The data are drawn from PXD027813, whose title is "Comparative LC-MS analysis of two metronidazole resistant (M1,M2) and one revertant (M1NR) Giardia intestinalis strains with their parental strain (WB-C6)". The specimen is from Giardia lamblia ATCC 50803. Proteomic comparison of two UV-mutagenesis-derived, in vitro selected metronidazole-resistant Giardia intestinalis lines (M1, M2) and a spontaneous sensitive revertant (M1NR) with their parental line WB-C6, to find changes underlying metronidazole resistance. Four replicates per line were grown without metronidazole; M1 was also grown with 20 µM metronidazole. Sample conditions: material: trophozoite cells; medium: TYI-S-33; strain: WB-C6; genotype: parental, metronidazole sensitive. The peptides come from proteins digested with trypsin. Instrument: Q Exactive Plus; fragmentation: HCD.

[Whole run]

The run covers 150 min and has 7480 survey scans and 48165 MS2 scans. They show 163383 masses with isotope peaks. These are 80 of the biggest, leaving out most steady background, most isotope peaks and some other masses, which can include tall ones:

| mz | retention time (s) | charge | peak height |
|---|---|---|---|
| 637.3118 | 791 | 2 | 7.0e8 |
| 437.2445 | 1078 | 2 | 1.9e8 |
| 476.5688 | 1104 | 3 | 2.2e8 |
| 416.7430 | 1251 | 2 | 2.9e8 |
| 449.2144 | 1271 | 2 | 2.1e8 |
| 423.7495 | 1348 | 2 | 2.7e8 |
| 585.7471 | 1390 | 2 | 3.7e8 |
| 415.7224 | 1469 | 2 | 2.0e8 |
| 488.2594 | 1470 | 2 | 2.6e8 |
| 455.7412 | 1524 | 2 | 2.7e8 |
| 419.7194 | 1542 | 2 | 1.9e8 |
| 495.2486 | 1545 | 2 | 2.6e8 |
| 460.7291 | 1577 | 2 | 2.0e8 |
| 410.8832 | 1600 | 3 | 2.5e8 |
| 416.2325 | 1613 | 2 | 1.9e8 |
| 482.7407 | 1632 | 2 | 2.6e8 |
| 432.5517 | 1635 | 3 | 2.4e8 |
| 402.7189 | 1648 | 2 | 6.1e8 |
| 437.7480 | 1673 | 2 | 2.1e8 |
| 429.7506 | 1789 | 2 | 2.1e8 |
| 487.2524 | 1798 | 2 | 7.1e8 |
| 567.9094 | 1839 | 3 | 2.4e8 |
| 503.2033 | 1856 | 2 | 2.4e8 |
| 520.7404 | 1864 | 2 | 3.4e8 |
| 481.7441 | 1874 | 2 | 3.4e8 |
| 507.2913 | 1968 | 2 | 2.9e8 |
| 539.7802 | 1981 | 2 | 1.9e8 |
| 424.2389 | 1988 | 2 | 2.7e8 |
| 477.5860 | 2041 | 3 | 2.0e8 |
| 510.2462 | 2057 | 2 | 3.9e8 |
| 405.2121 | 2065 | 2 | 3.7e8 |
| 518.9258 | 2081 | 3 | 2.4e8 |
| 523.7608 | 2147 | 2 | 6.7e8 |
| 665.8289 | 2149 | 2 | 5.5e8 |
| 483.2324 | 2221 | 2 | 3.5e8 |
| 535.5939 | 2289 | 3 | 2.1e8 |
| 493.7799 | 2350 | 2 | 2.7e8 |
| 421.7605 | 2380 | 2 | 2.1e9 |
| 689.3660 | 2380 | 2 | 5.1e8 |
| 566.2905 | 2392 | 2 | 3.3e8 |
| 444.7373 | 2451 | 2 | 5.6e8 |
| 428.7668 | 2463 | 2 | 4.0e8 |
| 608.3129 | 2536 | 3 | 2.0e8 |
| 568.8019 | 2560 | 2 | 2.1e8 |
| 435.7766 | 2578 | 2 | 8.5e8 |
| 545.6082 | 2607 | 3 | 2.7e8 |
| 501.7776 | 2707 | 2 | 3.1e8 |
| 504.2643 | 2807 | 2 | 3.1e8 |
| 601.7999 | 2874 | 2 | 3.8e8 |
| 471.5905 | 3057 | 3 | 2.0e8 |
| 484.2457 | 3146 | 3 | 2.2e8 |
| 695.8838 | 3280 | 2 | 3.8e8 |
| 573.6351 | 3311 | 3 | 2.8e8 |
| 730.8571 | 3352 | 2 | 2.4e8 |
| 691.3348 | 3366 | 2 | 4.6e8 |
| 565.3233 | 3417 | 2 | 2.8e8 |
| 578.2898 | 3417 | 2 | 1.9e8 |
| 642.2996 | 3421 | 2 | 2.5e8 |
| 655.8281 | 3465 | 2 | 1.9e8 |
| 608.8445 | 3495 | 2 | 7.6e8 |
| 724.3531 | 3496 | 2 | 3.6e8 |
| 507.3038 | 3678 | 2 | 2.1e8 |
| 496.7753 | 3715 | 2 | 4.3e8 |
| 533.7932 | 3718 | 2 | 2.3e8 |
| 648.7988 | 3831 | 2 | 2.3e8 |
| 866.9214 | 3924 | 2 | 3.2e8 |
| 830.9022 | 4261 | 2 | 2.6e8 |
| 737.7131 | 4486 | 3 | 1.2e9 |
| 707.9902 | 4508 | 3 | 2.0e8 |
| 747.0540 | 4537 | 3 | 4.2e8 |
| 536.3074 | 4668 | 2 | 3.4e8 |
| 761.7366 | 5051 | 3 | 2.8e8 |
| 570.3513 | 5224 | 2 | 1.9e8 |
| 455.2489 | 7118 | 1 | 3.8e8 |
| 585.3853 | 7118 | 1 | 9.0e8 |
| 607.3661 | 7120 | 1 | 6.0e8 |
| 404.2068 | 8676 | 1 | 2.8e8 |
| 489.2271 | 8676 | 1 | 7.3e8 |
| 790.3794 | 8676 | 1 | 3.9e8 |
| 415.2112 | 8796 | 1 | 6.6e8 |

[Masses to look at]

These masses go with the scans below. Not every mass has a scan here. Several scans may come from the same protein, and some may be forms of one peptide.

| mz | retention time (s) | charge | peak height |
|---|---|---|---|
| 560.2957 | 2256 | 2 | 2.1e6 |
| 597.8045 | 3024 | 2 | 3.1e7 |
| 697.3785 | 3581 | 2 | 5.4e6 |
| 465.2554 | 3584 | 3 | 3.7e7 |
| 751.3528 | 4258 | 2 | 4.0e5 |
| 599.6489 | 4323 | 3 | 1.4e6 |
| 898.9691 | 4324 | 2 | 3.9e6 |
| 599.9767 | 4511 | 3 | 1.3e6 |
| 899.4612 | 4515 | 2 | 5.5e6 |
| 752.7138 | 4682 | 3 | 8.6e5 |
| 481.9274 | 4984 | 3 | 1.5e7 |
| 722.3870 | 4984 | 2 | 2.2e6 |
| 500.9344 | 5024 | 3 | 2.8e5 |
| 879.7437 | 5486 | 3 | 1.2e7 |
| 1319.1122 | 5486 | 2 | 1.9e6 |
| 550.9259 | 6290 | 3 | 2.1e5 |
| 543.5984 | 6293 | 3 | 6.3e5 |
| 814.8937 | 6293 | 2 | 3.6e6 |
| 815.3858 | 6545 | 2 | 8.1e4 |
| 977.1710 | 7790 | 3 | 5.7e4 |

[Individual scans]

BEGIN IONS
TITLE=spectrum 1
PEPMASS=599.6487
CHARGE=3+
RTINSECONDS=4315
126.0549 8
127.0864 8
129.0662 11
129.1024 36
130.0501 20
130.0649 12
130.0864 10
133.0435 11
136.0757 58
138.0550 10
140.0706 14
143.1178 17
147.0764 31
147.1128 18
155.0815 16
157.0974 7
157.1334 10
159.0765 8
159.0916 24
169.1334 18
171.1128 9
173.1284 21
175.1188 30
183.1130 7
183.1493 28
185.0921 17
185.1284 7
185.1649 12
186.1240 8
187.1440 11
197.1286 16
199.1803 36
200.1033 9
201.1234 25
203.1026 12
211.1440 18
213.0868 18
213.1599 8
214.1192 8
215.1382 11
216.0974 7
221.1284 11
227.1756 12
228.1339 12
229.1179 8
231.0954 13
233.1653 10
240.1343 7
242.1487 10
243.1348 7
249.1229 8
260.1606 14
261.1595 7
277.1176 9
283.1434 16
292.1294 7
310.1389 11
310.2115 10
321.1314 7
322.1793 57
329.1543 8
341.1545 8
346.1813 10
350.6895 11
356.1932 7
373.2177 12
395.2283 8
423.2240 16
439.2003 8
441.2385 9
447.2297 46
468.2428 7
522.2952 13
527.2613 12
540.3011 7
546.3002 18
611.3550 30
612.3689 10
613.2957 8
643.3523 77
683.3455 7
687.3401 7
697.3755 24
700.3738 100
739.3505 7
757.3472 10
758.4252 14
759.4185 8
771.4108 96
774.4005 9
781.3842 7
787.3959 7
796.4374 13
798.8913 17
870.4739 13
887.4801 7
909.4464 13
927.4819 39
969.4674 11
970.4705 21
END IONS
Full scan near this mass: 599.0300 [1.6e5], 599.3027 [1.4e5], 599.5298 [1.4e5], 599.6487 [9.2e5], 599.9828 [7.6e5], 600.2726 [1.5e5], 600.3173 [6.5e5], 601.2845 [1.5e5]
Annotation: 175.1188 -> y1, 346.1813 -> y3, 447.2297 -> y4, 546.3002 -> y5, 643.3523 -> y6, 322.1793 -> y6(2+), 700.3738 -> y7, 350.6895 -> y7(2+), 771.4108 -> y8, 870.4739 -> y9, 231.0954 -> b2, 441.2385 -> b4, 540.3011 -> b5, 757.3472 -> b7, 329.1543 -> y3-NH3, 683.3455 -> y7-NH3, 213.0868 -> b2-H2O, 310.1389 -> b3-H2O, 423.2240 -> b4-H2O, 522.2952 -> b5-H2O, 739.3505 -> b7-H2O, 909.4464 -> b9-H2O, 203.1026 -> a2, 228.1339 -> internal GVA, 310.2115 -> internal PIV, 527.2613 -> internal PIVGC(+57.02), 133.0435 -> immonium C(cam)
Peptide call: ETPIVGC(+57.02)LGVAGPVTNGR
Conf.: 99%

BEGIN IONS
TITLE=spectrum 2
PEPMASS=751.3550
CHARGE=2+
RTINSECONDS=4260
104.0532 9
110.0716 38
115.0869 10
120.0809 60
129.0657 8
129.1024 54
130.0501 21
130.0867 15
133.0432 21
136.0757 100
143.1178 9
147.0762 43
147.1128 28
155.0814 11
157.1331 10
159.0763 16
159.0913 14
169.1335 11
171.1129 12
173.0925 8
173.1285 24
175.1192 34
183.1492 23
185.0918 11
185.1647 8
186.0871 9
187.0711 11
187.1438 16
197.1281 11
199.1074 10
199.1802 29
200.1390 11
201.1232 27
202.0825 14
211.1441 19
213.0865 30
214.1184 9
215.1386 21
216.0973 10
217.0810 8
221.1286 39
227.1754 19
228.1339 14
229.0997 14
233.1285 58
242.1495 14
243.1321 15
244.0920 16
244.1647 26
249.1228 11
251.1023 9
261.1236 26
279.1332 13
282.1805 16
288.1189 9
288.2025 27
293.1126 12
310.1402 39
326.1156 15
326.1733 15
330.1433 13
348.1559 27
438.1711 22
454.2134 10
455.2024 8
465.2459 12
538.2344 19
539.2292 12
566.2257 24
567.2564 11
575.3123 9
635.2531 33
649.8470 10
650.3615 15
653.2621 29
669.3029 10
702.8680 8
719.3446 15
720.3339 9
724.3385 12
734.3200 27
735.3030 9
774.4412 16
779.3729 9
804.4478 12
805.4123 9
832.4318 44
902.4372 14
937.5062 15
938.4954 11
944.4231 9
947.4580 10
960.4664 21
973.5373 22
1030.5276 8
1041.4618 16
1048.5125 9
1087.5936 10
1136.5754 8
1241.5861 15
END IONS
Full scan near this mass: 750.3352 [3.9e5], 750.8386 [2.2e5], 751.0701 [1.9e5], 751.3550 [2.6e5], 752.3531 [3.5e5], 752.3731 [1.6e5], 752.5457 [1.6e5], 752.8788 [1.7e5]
Annotation: 326.1156 -> y2, 454.2134 -> y3, 669.3029 -> y6, 1041.4618 -> y10, 1241.5861 -> y12, 261.1236 -> b2, 348.1559 -> b3, 720.3339 -> b7, 947.4580 -> b10, 1048.5125 -> b11, 538.2344 -> y4-NH3, 330.1433 -> b3-H2O, 233.1285 -> a2, 216.0973 -> internal GGT, 228.1339 -> internal LGG, 120.0809 -> immonium F, 133.0432 -> immonium C(cam), 136.0757 -> immonium Y
Peptide call: PYSLSGDLGGTKC(+57.02)F
Conf.: 75%

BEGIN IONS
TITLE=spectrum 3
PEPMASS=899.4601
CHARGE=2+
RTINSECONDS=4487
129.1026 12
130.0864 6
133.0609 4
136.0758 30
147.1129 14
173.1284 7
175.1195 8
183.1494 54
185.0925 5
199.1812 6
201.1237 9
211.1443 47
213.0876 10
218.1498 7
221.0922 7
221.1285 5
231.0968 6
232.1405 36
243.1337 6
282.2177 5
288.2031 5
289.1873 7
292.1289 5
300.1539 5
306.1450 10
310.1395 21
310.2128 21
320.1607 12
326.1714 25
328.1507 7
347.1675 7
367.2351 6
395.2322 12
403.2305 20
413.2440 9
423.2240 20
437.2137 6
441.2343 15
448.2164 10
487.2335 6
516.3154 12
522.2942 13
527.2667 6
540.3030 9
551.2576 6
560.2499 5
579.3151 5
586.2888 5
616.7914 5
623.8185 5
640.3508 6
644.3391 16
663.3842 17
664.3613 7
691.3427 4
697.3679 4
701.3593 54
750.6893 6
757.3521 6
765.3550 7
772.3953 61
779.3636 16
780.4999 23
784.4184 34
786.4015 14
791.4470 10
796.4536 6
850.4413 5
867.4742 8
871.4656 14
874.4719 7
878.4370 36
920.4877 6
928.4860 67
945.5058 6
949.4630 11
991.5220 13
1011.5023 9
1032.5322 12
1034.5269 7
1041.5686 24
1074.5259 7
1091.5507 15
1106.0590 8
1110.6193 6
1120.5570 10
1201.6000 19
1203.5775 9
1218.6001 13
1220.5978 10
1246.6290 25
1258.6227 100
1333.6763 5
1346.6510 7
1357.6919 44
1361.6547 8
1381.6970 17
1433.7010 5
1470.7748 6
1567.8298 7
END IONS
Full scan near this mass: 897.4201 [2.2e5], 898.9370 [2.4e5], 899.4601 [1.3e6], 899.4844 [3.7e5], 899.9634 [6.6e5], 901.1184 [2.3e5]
Against scan 1, this peptide measures about 0.98 Da heavier. The peaks in common include scan 1's b2, b4, b5, b7 and y1. Shifted by that mass: that scan's y3 to 347.1675, y4 to 448.2164, y6 to 644.3391, y7 to 701.3593, y8 to 772.3953.
Annotation: 175.1195 -> y1, 232.1405 -> y2, 347.1675 -> y3, 448.2164 -> y4, 644.3391 -> y6, 701.3593 -> y7, 772.3953 -> y8, 871.4656 -> y9, 928.4860 -> y10, 1041.5686 -> y11, 1201.6000 -> y12, 1258.6227 -> y13, 1357.6919 -> y14, 1470.7748 -> y15, 1567.8298 -> y16, 784.4184 -> y16(2+), 231.0968 -> b2, 328.1507 -> b3, 441.2343 -> b4, 540.3030 -> b5, 757.3521 -> b7, 213.0876 -> b2-H2O, 310.1395 -> b3-H2O, 423.2240 -> b4-H2O, 522.2942 -> b5-H2O, 579.3151 -> b6-H2O, 300.1539 -> a3, 173.1284 -> internal VT-CO, 183.1494 -> internal PI-CO, 201.1237 -> internal VT, 211.1443 -> internal PI, 310.2128 -> internal PIV, 367.2351 -> internal PIVG, 527.2667 -> internal PIVGC(+57.02), 640.3508 -> internal PIVGC(+57.02)L
Peptide call: ETPIVGC(+57.02)LGVAGPVTN(+0.98)GR
Conf.: 99%

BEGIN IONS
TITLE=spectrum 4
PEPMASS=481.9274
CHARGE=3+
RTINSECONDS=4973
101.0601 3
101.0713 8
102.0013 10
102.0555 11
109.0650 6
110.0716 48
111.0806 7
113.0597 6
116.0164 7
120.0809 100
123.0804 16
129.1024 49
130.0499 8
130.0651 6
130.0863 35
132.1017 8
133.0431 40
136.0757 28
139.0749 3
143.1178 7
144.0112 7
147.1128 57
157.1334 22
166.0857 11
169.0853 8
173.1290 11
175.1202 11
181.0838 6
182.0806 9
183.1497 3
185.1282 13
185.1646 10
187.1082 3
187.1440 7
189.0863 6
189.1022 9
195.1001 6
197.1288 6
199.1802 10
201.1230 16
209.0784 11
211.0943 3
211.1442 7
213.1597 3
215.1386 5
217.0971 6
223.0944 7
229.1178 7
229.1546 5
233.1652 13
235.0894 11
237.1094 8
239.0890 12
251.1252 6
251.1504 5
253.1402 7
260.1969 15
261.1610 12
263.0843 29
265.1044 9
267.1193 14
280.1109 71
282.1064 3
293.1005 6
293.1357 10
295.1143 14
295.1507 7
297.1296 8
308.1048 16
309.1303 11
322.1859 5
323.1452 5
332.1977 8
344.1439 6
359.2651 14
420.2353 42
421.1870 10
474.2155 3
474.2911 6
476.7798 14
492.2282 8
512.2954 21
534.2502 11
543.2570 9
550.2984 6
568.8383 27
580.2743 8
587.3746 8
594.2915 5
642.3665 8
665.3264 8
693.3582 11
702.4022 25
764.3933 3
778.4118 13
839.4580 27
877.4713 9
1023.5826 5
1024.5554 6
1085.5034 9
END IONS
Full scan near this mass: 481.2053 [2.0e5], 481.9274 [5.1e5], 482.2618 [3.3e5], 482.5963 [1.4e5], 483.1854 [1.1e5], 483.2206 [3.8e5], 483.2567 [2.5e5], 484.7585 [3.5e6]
Annotation: 147.1128 -> y1, 260.1969 -> y2, 359.2651 -> y3, 474.2911 -> y4, 587.3746 -> y5, 702.4022 -> y6, 839.4580 -> y7, 420.2353 -> y7(2+), 476.7798 -> y8(2+), 1023.5826 -> y9, 512.2954 -> y9(2+), 568.8383 -> y10(2+), 642.3665 -> y11(2+), 308.1048 -> b2, 421.1870 -> b3, 492.2282 -> b4, 1085.5034 -> b9, 543.2570 -> b9(2+), 129.1024 -> y1-H2O, 130.0863 -> y1-NH3, 474.2155 -> b4-H2O, 534.2502 -> b9-H2O(2+), 133.0431 -> a1, 280.1109 -> a2, 157.1334 -> internal LA-CO, 185.1282 -> internal LA, 185.1646 -> internal VL-CO, 201.1230 -> internal DL-CO, 213.1597 -> internal VL, 229.1178 -> internal DL, 233.1652 -> internal FL-CO, 251.1504 -> internal IH, 261.1610 -> internal FL, 322.1859 -> internal AIH, 332.1977 -> internal FLA, 344.1439 -> internal DLD, 110.0716 -> immonium H, 120.0809 -> immonium F
Peptide call: C(+57.02)FLAIHDLDVLK
Conf.: 99%

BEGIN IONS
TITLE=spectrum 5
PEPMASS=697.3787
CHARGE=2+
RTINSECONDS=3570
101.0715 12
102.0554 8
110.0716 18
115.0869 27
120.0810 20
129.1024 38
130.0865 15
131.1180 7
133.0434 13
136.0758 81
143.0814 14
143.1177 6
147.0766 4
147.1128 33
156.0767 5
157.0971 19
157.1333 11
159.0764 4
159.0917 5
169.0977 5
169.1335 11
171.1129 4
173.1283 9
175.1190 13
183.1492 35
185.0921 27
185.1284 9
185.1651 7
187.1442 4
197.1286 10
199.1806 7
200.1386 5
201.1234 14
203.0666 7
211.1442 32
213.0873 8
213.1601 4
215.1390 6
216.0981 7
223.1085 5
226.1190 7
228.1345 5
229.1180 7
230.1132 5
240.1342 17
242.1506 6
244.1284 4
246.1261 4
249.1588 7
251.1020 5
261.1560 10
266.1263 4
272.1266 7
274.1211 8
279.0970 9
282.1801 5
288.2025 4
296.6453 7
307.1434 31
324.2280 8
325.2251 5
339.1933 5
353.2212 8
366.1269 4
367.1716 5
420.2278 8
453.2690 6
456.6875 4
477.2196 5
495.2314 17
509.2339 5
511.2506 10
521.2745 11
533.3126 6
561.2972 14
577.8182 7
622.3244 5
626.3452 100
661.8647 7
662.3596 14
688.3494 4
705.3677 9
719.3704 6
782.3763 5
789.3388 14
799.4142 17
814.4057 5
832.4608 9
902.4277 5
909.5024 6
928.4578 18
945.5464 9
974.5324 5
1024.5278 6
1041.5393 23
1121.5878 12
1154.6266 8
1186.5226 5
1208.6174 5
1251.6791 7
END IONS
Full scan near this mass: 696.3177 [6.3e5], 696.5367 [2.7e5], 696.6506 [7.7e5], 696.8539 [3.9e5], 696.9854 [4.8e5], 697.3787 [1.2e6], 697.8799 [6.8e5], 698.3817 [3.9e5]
Annotation: 147.1128 -> y1, 307.1434 -> y2, 420.2278 -> y3, 533.3126 -> y4, 662.3596 -> y5, 799.4142 -> y6, 928.4578 -> y7, 1041.5393 -> y8, 521.2745 -> y8(2+), 1154.6266 -> y9, 577.8182 -> y9(2+), 1251.6791 -> y10, 626.3452 -> y10(2+), 661.8647 -> y11(2+), 143.0814 -> b2, 240.1342 -> b3, 353.2212 -> b4, 974.5324 -> b9, 129.1024 -> y1-H2O, 130.0865 -> y1-NH3, 1024.5278 -> y8-NH3, 115.0869 -> a2, 325.2251 -> a4, 282.1801 -> internal APL, 324.2280 -> internal PLL, 453.2690 -> internal PLLE, 509.2339 -> internal LEHE, 719.3704 -> internal PLLEHE, 102.0554 -> immonium E, 110.0716 -> immonium H, 133.0434 -> immonium C(cam)
Peptide call: AAPLLEHELLC(+57.02)K
Conf.: 99%

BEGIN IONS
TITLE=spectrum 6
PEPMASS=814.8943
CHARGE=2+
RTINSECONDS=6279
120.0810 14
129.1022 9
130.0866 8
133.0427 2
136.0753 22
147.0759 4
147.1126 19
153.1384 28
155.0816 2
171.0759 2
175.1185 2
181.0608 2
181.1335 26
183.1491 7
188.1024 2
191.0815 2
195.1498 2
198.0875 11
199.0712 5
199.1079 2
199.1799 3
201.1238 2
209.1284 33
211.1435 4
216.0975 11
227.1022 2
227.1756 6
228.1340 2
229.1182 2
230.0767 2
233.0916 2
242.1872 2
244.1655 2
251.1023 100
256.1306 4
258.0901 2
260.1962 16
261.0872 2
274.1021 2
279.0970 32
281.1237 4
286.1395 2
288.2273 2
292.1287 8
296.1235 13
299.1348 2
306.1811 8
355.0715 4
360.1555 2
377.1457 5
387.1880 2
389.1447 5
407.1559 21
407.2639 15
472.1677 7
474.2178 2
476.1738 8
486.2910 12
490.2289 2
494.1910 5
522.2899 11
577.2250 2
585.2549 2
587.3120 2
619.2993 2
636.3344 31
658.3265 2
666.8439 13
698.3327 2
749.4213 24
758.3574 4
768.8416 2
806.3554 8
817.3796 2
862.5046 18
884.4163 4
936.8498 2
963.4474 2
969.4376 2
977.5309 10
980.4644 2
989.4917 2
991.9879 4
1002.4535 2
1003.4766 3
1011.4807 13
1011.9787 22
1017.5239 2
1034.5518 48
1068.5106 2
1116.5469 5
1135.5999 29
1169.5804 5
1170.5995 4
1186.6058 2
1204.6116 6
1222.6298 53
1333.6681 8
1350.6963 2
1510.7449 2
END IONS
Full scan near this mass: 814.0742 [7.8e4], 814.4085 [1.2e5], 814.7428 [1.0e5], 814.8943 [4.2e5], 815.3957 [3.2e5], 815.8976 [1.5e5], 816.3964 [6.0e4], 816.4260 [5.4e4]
Annotation: 147.1126 -> y1, 260.1962 -> y2, 407.2639 -> y3, 522.2899 -> y4, 636.3344 -> y5, 749.4213 -> y6, 862.5046 -> y7, 977.5309 -> y8, 1034.5518 -> y9, 1135.5999 -> y10, 1222.6298 -> y11, 1350.6963 -> y12, 279.0970 -> b2, 407.1559 -> b3, 494.1910 -> b4, 129.1022 -> y1-H2O, 130.0866 -> y1-NH3, 242.1872 -> y2-H2O, 1017.5239 -> y9-NH3, 1204.6116 -> y11-H2O, 1333.6681 -> y12-NH3, 666.8439 -> y12-H2O(2+), 261.0872 -> b2-H2O, 389.1447 -> b3-H2O, 476.1738 -> b4-H2O, 577.2250 -> b5-H2O, 251.1023 -> a2, 188.1024 -> internal QS-CO, 198.0875 -> internal QS-H2O, 199.1799 -> internal LI-CO, 201.1238 -> internal DL-CO, 216.0975 -> internal QS, 227.1756 -> internal LI, 228.1340 -> internal IN, 229.1182 -> internal DL, 230.0767 -> internal ND, 274.1021 -> internal TGD, 286.1395 -> internal GDL, 292.1287 -> internal YQ, 377.1457 -> internal NDF, 387.1880 -> internal TGDL, 490.2289 -> internal INDF, 120.0810 -> immonium F, 136.0753 -> immonium Y
Peptide call: DYQSTGDLINDFLK
Conf.: 99%

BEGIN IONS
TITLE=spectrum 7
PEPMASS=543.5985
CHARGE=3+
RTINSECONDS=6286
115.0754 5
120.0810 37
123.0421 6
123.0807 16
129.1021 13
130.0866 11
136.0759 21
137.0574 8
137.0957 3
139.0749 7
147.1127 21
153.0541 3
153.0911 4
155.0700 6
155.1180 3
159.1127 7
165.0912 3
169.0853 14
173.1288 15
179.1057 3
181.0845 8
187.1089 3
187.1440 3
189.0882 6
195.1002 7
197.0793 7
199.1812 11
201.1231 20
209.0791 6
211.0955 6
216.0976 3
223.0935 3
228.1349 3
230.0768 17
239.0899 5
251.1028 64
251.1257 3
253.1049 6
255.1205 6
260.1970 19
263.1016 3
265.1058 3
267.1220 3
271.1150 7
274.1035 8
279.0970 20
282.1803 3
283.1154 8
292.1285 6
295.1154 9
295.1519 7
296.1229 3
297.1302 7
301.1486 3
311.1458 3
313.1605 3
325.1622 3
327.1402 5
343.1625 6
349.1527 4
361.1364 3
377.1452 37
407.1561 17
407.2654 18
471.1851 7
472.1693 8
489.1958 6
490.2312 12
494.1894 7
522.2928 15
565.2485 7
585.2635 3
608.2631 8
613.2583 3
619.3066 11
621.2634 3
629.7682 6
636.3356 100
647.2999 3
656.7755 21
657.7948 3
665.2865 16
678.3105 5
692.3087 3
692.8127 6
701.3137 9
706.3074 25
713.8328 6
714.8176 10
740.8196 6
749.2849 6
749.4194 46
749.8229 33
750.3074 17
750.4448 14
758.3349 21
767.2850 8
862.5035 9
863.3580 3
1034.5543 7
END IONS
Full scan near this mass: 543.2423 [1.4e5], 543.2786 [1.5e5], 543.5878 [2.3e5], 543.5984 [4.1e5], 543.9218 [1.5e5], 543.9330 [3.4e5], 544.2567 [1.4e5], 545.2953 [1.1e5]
Same neutral mass as scan 6, at another charge and at about the same time. Recurring here: scan 6's y1, y2, y3, y4, y5, y6, y7 and y9.
Annotation: 147.1127 -> y1, 260.1970 -> y2, 407.2654 -> y3, 522.2928 -> y4, 636.3356 -> y5, 749.4194 -> y6, 862.5035 -> y7, 1034.5543 -> y9, 279.0970 -> b2, 407.1561 -> b3, 494.1894 -> b4, 767.2850 -> b7, 129.1021 -> y1-H2O, 130.0866 -> y1-NH3, 619.3066 -> y5-NH3, 251.1028 -> a2, 189.0882 -> internal ST, 216.0976 -> internal QS, 228.1349 -> internal IN, 230.0768 -> internal ND, 263.1016 -> internal DF, 274.1035 -> internal TGD, 292.1285 -> internal YQ, 343.1625 -> internal IND, 361.1364 -> internal STGD, 377.1452 -> internal NDF, 490.2312 -> internal INDF, 120.0810 -> immonium F, 136.0759 -> immonium Y
Peptide call: DYQSTGDLINDFLK
Conf.: 99%

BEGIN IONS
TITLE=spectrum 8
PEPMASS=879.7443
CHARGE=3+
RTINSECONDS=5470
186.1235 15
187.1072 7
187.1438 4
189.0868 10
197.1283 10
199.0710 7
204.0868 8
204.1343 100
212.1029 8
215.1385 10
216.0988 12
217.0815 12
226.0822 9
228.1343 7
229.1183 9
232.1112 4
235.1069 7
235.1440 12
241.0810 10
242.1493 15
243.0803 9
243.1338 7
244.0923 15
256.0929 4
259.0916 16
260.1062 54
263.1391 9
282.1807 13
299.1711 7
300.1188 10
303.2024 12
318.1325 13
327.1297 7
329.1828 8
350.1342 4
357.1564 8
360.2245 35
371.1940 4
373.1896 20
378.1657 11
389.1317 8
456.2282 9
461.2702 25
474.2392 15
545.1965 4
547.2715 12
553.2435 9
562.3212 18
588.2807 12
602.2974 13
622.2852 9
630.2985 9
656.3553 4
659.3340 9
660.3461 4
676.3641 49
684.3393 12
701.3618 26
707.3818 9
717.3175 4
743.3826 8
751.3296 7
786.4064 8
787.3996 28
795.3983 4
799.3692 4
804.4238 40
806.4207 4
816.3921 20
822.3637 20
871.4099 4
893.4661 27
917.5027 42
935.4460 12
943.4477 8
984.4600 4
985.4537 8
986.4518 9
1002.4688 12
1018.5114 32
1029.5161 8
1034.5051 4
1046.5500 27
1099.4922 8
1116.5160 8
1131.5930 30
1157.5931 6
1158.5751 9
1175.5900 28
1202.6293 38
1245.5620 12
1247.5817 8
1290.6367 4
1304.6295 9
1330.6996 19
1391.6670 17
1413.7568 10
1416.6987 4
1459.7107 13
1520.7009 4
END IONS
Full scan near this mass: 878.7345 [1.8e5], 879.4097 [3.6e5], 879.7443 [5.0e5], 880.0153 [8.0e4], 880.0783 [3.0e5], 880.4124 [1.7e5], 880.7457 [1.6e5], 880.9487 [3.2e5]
Annotation: 204.1343 -> y2, 303.2024 -> y3, 360.2245 -> y4, 461.2702 -> y5, 562.3212 -> y6, 676.3641 -> y7, 804.4238 -> y8, 917.5027 -> y9, 1046.5500 -> y10, 1175.5900 -> y11, 1304.6295 -> y12, 1391.6670 -> y13, 1520.7009 -> y14, 260.1062 -> b2, 373.1896 -> b3, 474.2392 -> b4, 588.2807 -> b5, 701.3618 -> b6, 816.3921 -> b7, 1002.4688 -> b8, 1116.5160 -> b9, 1245.5620 -> b10, 186.1235 -> y2-H2O, 187.1072 -> y2-NH3, 659.3340 -> y7-NH3, 786.4064 -> y8-H2O, 787.3996 -> y8-NH3, 1029.5161 -> y10-NH3, 1157.5931 -> y11-H2O, 1158.5751 -> y11-NH3, 456.2282 -> b4-H2O, 684.3393 -> b6-NH3, 799.3692 -> b7-NH3, 984.4600 -> b8-H2O, 985.4537 -> b8-NH3, 1099.4922 -> b9-NH3, 232.1112 -> a2, 187.1438 -> internal IT-CO, 189.0868 -> internal ES-CO, 197.1283 -> internal IT-H2O, 199.0710 -> internal ES-H2O, 215.1385 -> internal IT, 216.0988 -> internal TN, 217.0815 -> internal ES, 226.0822 -> internal NE-H2O, 228.1343 -> internal NL, 229.1183 -> internal LD, 241.0810 -> internal EE-H2O, 242.1493 -> internal LQ, 243.1338 -> internal EL, 244.0923 -> internal NE, 259.0916 -> internal EE, 329.1828 -> internal ITN, 371.1940 -> internal ELQ, 545.1965 -> internal DWNE, 986.4518 -> b8-NH3 iso1
Peptide call: VC(+57.02)ITNLDWNESEEELQNTTGVGK picked at isotope +1
Conf.: 99%

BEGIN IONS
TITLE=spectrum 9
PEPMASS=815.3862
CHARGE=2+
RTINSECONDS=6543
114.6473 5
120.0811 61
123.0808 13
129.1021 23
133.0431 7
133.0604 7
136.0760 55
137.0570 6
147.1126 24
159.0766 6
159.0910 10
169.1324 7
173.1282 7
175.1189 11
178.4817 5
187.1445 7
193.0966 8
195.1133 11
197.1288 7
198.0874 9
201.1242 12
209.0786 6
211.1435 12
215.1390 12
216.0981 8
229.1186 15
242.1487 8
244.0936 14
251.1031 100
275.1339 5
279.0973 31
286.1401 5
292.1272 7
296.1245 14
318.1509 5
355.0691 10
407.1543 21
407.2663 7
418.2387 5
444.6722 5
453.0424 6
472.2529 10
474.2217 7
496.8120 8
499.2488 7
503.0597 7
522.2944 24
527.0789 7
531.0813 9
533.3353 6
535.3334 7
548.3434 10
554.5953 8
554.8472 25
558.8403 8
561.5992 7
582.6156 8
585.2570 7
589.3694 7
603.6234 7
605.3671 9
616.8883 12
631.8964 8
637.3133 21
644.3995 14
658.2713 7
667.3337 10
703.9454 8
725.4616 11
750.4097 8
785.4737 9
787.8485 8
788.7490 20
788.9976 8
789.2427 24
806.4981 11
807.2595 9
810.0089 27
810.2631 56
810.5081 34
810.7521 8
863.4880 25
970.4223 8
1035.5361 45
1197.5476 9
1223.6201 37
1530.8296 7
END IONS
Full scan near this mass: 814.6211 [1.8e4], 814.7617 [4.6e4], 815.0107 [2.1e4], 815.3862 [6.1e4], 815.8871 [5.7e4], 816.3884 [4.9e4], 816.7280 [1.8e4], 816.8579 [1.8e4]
Against scan 6, the neutral mass is about 0.98 Da heavier. Recurring here: scan 6's b2, b3, y1, y3 and y4. Shifted by that mass: that scan's y5 to 637.3133, y6 to 750.4097, y7 to 863.4880, y9 to 1035.5361, y11 to 1223.6201.
Annotation: 147.1126 -> y1, 407.2663 -> y3, 522.2944 -> y4, 637.3133 -> y5, 750.4097 -> y6, 863.4880 -> y7, 1035.5361 -> y9, 1223.6201 -> y11, 279.0973 -> b2, 407.1543 -> b3, 129.1021 -> y1-H2O, 667.3337 -> y12-H2O(2+), 251.1031 -> a2, 286.1401 -> internal GDL, 120.0811 -> immonium F, 136.0760 -> immonium Y
Peptide call: DYQSTGDLIN(+0.98)DFLK
Conf.: 99%

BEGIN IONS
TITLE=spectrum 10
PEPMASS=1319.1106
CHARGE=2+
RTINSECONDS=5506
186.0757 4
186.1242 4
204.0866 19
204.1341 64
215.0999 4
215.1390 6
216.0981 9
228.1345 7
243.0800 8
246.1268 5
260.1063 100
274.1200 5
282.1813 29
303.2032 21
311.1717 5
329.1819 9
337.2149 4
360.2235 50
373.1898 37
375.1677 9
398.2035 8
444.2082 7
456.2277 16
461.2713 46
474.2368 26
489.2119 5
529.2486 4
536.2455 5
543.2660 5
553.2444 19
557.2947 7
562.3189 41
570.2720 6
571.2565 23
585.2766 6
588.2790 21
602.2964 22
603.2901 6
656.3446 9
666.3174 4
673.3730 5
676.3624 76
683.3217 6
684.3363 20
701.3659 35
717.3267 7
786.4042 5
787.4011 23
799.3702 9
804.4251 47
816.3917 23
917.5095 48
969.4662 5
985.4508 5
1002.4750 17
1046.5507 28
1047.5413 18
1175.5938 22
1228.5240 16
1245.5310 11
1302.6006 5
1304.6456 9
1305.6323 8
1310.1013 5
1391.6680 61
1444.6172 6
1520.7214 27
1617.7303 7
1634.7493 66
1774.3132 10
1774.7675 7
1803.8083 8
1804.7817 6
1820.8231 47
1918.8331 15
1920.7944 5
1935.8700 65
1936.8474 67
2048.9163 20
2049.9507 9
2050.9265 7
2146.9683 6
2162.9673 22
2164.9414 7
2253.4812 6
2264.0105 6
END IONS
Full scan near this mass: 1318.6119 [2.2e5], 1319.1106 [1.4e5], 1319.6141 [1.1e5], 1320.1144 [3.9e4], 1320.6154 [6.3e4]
Annotation: 204.1341 -> y2, 303.2032 -> y3, 360.2235 -> y4, 461.2713 -> y5, 562.3189 -> y6, 676.3624 -> y7, 804.4251 -> y8, 917.5095 -> y9, 1046.5507 -> y10, 1175.5938 -> y11, 1304.6456 -> y12, 1391.6680 -> y13, 1520.7214 -> y14, 1634.7493 -> y15, 1820.8231 -> y16, 1935.8700 -> y17, 2048.9163 -> y18, 2162.9673 -> y19, 2264.0105 -> y20, 260.1063 -> b2, 373.1898 -> b3, 474.2368 -> b4, 588.2790 -> b5, 701.3659 -> b6, 816.3917 -> b7, 1002.4750 -> b8, 186.1242 -> y2-H2O, 786.4042 -> y8-H2O, 787.4011 -> y8-NH3, 1617.7303 -> y15-NH3, 1803.8083 -> y16-NH3, 1918.8331 -> y17-NH3, 456.2277 -> b4-H2O, 570.2720 -> b5-H2O, 571.2565 -> b5-NH3, 684.3363 -> b6-NH3, 799.3702 -> b7-NH3, 985.4508 -> b8-NH3, 1228.5240 -> b10-NH3, 1444.6172 -> b12-NH3, 673.3730 -> a6, 1310.1013 -> p-NH3(2+), 215.1390 -> internal IT, 216.0981 -> internal TN, 228.1345 -> internal NL, 246.1268 -> internal C(+57.02)I-CO, 274.1200 -> internal C(+57.02)I, 311.1717 -> internal ITN-H2O, 329.1819 -> internal ITN, 375.1677 -> internal C(+57.02)IT, 444.2082 -> internal TNLD, 489.2119 -> internal C(+57.02)ITN
Peptide call: VC(+57.02)ITNLDWNESEEELQNTTGVGK picked at isotope +1
Conf.: 99%

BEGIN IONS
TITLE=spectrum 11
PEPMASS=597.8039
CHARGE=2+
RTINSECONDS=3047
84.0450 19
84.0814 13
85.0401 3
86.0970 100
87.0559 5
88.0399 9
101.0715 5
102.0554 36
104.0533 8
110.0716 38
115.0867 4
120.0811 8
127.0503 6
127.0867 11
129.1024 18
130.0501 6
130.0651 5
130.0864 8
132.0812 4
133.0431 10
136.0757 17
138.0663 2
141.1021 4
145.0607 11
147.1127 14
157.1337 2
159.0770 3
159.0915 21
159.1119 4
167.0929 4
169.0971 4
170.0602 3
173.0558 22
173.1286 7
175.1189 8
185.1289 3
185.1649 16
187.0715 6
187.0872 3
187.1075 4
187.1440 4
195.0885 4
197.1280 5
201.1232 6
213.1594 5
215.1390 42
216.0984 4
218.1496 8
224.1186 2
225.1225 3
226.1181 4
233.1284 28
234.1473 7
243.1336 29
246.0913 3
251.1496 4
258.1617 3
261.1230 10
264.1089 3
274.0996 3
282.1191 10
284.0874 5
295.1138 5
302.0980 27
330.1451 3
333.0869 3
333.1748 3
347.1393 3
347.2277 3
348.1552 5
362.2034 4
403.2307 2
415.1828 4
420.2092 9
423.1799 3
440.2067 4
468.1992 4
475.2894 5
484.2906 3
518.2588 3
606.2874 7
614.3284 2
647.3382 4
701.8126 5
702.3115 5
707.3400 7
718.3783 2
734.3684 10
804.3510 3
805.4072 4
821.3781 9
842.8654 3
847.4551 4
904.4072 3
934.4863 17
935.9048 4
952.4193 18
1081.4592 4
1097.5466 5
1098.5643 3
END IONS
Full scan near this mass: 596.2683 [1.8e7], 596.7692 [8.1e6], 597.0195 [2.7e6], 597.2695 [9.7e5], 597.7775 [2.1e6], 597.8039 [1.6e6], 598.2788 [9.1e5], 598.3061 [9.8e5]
Annotation: 147.1127 -> y1, 362.2034 -> y4, 475.2894 -> y5, 647.3382 -> y7, 734.3684 -> y8, 847.4551 -> y9, 934.4863 -> y10, 1097.5466 -> y11, 261.1230 -> b2, 348.1552 -> b3, 129.1024 -> y1-H2O, 130.0864 -> y1-NH3, 330.1451 -> b3-H2O, 702.3115 -> b7-H2O, 233.1284 -> a2, 216.0984 -> internal GGT, 84.0814 -> immonium K-NH3, 86.0970 -> immonium L/I, 88.0399 -> immonium D, 136.0757 -> immonium Y
Peptide call: PYSLSGDLGGTK
Conf.: 99%

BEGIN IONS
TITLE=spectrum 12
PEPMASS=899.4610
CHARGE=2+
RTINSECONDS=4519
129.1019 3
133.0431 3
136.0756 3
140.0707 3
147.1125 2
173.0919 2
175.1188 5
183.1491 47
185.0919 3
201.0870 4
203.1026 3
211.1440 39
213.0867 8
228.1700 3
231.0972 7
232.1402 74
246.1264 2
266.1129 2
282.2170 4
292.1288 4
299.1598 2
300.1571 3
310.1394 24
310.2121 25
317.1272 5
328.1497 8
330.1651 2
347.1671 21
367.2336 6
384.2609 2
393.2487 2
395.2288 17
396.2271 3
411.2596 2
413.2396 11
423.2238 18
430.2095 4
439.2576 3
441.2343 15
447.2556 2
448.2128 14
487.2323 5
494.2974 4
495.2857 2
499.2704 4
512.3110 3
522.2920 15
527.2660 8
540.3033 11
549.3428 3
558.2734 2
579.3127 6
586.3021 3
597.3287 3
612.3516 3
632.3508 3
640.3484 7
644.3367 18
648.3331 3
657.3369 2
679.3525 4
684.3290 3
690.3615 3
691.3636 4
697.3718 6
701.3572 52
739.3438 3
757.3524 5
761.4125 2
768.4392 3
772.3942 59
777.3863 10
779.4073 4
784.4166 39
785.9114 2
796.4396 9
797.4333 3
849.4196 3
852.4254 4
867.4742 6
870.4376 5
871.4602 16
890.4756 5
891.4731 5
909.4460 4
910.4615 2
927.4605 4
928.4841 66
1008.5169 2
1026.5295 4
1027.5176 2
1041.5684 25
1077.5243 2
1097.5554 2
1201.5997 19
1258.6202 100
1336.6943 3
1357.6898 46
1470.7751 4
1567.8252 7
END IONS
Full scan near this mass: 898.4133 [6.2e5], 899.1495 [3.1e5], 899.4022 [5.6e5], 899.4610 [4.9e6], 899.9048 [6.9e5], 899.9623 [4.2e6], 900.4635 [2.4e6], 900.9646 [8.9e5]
Same precursor as scan 3. The peaks in common include scan 3's y10, y11, y12, y13, y14, y15, y16 and y16(2+).
Annotation: 175.1188 -> y1, 232.1402 -> y2, 347.1671 -> y3, 448.2128 -> y4, 644.3367 -> y6, 701.3572 -> y7, 772.3942 -> y8, 871.4602 -> y9, 928.4841 -> y10, 1041.5684 -> y11, 1201.5997 -> y12, 1258.6202 -> y13, 1357.6898 -> y14, 679.3525 -> y14(2+), 1470.7751 -> y15, 1567.8252 -> y16, 784.4166 -> y16(2+), 231.0972 -> b2, 328.1497 -> b3, 441.2343 -> b4, 540.3033 -> b5, 597.3287 -> b6, 757.3524 -> b7, 870.4376 -> b8, 927.4605 -> b9, 1026.5295 -> b10, 1097.5554 -> b11, 684.3290 -> y7-NH3, 213.0867 -> b2-H2O, 310.1394 -> b3-H2O, 423.2238 -> b4-H2O, 522.2920 -> b5-H2O, 579.3127 -> b6-H2O, 739.3438 -> b7-H2O, 852.4254 -> b8-H2O, 909.4460 -> b9-H2O, 1008.5169 -> b10-H2O, 203.1026 -> a2, 300.1571 -> a3, 413.2396 -> a4, 512.3110 -> a5, 183.1491 -> internal PI-CO, 211.1440 -> internal PI, 310.2121 -> internal PIV, 317.1272 -> internal VGC(+57.02), 367.2336 -> internal PIVG, 411.2596 -> internal TPIV, 430.2095 -> internal IVGC(+57.02), 527.2660 -> internal PIVGC(+57.02), 640.3484 -> internal PIVGC(+57.02)L, 133.0431 -> immonium C(cam)
Peptide call: ETPIVGC(+57.02)LGVAGPVTN(+0.98)GR
Conf.: 99%

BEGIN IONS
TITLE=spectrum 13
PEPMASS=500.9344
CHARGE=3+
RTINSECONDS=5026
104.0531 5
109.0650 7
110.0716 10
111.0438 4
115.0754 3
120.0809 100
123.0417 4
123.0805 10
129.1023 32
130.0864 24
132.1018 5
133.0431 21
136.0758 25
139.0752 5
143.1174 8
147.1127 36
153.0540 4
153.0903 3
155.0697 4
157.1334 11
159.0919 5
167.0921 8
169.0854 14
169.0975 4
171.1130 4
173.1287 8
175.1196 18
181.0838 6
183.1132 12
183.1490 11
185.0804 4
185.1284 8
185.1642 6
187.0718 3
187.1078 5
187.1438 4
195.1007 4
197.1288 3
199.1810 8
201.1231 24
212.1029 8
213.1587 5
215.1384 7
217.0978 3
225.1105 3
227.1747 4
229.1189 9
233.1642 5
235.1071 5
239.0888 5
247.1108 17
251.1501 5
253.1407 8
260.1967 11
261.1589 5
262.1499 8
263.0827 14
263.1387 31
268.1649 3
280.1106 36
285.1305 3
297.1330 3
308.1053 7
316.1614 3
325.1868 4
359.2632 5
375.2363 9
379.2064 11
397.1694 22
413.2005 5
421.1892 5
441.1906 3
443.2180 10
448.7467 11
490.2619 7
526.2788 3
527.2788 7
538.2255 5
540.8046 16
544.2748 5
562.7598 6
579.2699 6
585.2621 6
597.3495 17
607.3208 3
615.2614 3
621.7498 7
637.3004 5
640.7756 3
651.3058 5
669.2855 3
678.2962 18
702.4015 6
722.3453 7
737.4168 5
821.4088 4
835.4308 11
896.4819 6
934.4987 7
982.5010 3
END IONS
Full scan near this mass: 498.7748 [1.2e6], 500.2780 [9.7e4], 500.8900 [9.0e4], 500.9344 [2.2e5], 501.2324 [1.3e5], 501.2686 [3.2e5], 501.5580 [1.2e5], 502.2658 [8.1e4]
Against scan 4, this peptide measures about 57.02 Da heavier. The peaks in common include that scan's b2, b3, y1, y2, y3 and y6. Moved by the same mass, divided by the ion's charge: that scan's y7 to 896.4819, y7(2+) to 448.7467, y9(2+) to 540.8046, y10(2+) to 597.3495.
Annotation: 147.1127 -> y1, 260.1967 -> y2, 359.2632 -> y3, 702.4015 -> y6, 896.4819 -> y7, 448.7467 -> y7(2+), 540.8046 -> y9(2+), 597.3495 -> y10(2+), 308.1053 -> b2, 421.1892 -> b3, 129.1023 -> y1-H2O, 130.0864 -> y1-NH3, 562.7598 -> b9-H2O(2+), 133.0431 -> a1, 280.1106 -> a2, 379.2064 -> internal AIH(+57.02), 538.2255 -> internal H(+57.02)DLD, 110.0716 -> immonium H, 120.0809 -> immonium F
Peptide call: C(+57.02)FLAIH(+57.02)DLDVLK
Conf.: 75%

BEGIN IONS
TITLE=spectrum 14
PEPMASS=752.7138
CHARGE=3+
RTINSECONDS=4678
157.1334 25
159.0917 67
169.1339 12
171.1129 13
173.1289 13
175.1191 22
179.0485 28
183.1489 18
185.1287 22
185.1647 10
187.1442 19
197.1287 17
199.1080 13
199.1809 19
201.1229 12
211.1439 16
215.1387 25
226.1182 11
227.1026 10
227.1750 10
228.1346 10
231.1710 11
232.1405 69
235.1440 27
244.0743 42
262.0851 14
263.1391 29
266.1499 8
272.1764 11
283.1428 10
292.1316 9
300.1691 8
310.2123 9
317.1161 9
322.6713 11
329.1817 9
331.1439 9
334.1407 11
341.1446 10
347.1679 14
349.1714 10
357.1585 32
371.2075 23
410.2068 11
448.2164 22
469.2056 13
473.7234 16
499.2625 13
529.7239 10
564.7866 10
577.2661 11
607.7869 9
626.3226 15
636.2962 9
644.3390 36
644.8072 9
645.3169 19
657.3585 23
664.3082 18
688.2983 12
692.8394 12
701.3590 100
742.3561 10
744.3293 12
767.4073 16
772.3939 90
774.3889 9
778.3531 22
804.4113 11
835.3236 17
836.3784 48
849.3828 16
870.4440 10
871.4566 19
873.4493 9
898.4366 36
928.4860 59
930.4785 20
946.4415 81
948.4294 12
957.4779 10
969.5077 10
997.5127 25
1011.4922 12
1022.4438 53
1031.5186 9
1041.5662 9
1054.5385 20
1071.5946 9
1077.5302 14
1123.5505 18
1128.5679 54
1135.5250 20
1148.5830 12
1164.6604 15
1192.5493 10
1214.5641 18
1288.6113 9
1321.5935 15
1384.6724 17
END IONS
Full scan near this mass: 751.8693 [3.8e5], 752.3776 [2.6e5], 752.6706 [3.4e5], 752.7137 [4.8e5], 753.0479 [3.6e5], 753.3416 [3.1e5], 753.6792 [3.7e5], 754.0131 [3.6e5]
Annotation: 175.1191 -> y1, 232.1405 -> y2, 347.1679 -> y3, 448.2164 -> y4, 644.3390 -> y6, 322.6713 -> y6(2+), 701.3590 -> y7, 772.3939 -> y8, 871.4566 -> y9, 928.4860 -> y10, 1041.5662 -> y11, 688.2983 -> b5, 898.4366 -> b7, 997.5127 -> b8, 499.2625 -> b8(2+), 1054.5385 -> b9, 1214.5641 -> b10, 607.7869 -> b10(2+), 1384.6724 -> b12, 692.8394 -> b12(2+), 626.3226 -> y6-H2O, 870.4440 -> a7, 226.1182 -> internal AGP, 228.1346 -> internal GVA, 310.2123 -> internal PIV, 331.1439 -> internal GC(+57.02)L, 159.0917 -> immonium W
Peptide call: WDRETPIVGC(+57.02)LGVAGPVTN(+0.98)GR picked at isotope +1
Conf.: 60%

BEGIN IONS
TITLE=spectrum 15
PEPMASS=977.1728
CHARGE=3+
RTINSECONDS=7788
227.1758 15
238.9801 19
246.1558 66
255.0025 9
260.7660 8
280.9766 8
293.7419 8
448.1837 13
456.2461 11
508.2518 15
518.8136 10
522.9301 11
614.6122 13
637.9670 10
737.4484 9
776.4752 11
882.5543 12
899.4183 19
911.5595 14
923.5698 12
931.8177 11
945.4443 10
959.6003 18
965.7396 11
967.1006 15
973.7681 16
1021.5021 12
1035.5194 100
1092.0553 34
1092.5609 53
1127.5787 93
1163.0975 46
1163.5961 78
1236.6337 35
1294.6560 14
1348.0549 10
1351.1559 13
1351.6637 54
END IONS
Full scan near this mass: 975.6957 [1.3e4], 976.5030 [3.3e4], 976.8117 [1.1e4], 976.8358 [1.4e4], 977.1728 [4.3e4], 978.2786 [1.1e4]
Annotation: 246.1558 -> y2, 508.2518 -> y4, 899.4183 -> y7, 1035.5194 -> y18(2+), 1092.0553 -> y19(2+), 1127.5787 -> y20(2+), 1163.0975 -> y21(2+), 1236.6337 -> y22(2+), 1351.1559 -> y24(2+), 227.1758 -> b2, 456.2461 -> b4, 448.1837 -> internal NDFA, 1092.5609 -> y19(2+) iso1, 1163.5961 -> y21(2+) iso1, 1351.6637 -> y24(2+) iso1
Peptide call: LINDFAAIGYGLLAIRPDDYLDFDAR picked at isotope +2
Conf.: 90%

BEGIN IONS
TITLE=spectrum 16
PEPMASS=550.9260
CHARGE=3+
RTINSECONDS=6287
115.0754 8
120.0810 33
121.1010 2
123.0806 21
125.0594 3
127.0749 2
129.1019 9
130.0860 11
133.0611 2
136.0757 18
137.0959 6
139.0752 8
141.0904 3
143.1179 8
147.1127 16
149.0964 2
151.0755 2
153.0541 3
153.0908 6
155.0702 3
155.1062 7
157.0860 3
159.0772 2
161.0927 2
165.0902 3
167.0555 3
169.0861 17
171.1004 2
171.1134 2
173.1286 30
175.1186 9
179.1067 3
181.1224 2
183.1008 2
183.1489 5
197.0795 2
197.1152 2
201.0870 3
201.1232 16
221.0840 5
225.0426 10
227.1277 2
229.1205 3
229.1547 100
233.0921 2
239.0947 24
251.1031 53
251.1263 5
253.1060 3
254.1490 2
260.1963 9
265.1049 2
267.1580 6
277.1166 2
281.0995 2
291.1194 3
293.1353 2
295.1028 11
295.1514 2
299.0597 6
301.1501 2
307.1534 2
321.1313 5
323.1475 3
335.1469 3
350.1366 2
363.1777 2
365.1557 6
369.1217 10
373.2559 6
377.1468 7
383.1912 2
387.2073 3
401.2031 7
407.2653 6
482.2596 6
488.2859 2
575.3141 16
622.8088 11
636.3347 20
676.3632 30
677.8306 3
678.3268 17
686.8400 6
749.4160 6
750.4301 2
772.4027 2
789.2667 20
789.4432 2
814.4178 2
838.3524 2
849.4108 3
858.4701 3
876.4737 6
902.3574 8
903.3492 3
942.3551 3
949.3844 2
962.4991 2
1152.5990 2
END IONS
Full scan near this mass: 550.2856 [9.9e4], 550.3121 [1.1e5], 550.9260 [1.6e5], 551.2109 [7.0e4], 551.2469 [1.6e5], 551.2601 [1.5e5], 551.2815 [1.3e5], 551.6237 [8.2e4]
Relative to scan 6, this peptide measures about 21.98 Da heavier. Shared peaks include that scan's y1, y2, y3, y5 and y6.
Annotation: 147.1127 -> y1, 260.1963 -> y2, 407.2653 -> y3, 636.3347 -> y5, 749.4160 -> y6, 622.8088 -> y11(2+), 686.8400 -> y12(2+), 789.2667 -> b7, 902.3574 -> b8, 129.1019 -> y1-H2O, 130.0860 -> y1-NH3, 677.8306 -> y12-H2O(2+), 678.3268 -> y12-NH3(2+), 251.1031 -> a2, 377.1468 -> internal NDF, 120.0810 -> immonium F, 136.0757 -> immonium Y
Peptide call: DYQSTGDLINDFLK, carrying a sodium ion in place of a proton (+21.982 Da) at an undetermined site
Conf.: 90%

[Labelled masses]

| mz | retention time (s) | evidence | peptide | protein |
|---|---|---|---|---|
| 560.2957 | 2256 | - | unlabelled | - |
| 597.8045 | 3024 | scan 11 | PYSLSGDLGGTK | Glucokinase (E2RU42) |
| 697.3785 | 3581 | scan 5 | AAPLLEHELLC(+57.02)K | Glucokinase (E2RU42) |
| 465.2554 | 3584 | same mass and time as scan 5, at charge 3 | AAPLLEHELLC(+57.02)K | Glucokinase (E2RU42) |
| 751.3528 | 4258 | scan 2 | PYSLSGDLGGTKC(+57.02)F (uncertain) | Glucokinase (E2RU42), if the peptide is right |
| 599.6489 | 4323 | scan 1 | ETPIVGC(+57.02)LGVAGPVTNGR | Glucokinase (E2RU42) |
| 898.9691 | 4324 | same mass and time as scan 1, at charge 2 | ETPIVGC(+57.02)LGVAGPVTNGR | Glucokinase (E2RU42) |
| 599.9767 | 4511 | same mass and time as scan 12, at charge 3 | ETPIVGC(+57.02)LGVAGPVTN(+0.98)GR | Glucokinase (E2RU42) |
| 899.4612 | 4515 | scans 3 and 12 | ETPIVGC(+57.02)LGVAGPVTN(+0.98)GR | Glucokinase (E2RU42) |
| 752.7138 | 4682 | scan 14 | WDRETPIVGC(+57.02)LGVAGPVTN(+0.98)GR picked at isotope +1 (uncertain) | Glucokinase (E2RU42), if the peptide is right |
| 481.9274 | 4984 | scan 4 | C(+57.02)FLAIHDLDVLK | Glucokinase (E2RU42) |
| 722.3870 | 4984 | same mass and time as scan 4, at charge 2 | C(+57.02)FLAIHDLDVLK | Glucokinase (E2RU42) |
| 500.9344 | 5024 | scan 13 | C(+57.02)FLAIH(+57.02)DLDVLK (uncertain) | Glucokinase (E2RU42), if the peptide is right |
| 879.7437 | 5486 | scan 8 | VC(+57.02)ITNLDWNESEEELQNTTGVGK picked at isotope +1 | Glucokinase (E2RU42) |
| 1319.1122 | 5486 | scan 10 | VC(+57.02)ITNLDWNESEEELQNTTGVGK picked at isotope +1 | Glucokinase (E2RU42) |
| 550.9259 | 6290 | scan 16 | DYQSTGDLINDFLK plus a sodium ion in place of a proton (+21.982 Da), site not determined | Glucokinase (E2RU42) |
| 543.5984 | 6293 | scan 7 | DYQSTGDLINDFLK | Glucokinase (E2RU42) |
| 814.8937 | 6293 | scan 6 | DYQSTGDLINDFLK | Glucokinase (E2RU42) |
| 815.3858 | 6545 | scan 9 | DYQSTGDLIN(+0.98)DFLK | Glucokinase (E2RU42) |
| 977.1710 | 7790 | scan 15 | LINDFAAIGYGLLAIRPDDYLDFDAR picked at isotope +2 | Glucokinase (E2RU42) |

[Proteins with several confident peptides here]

- Scans 1, 3, 4, 5, 6, 7, 8, 9, 10, 11, 12, 15 and 16: 7 peptides of Glucokinase (GL50803_008826, E2RU42). These scans cover residues 2-25, 30-55, 60-100 and 103-128 of its 343 residues. Scans 2, 13 and 14 may belong here too.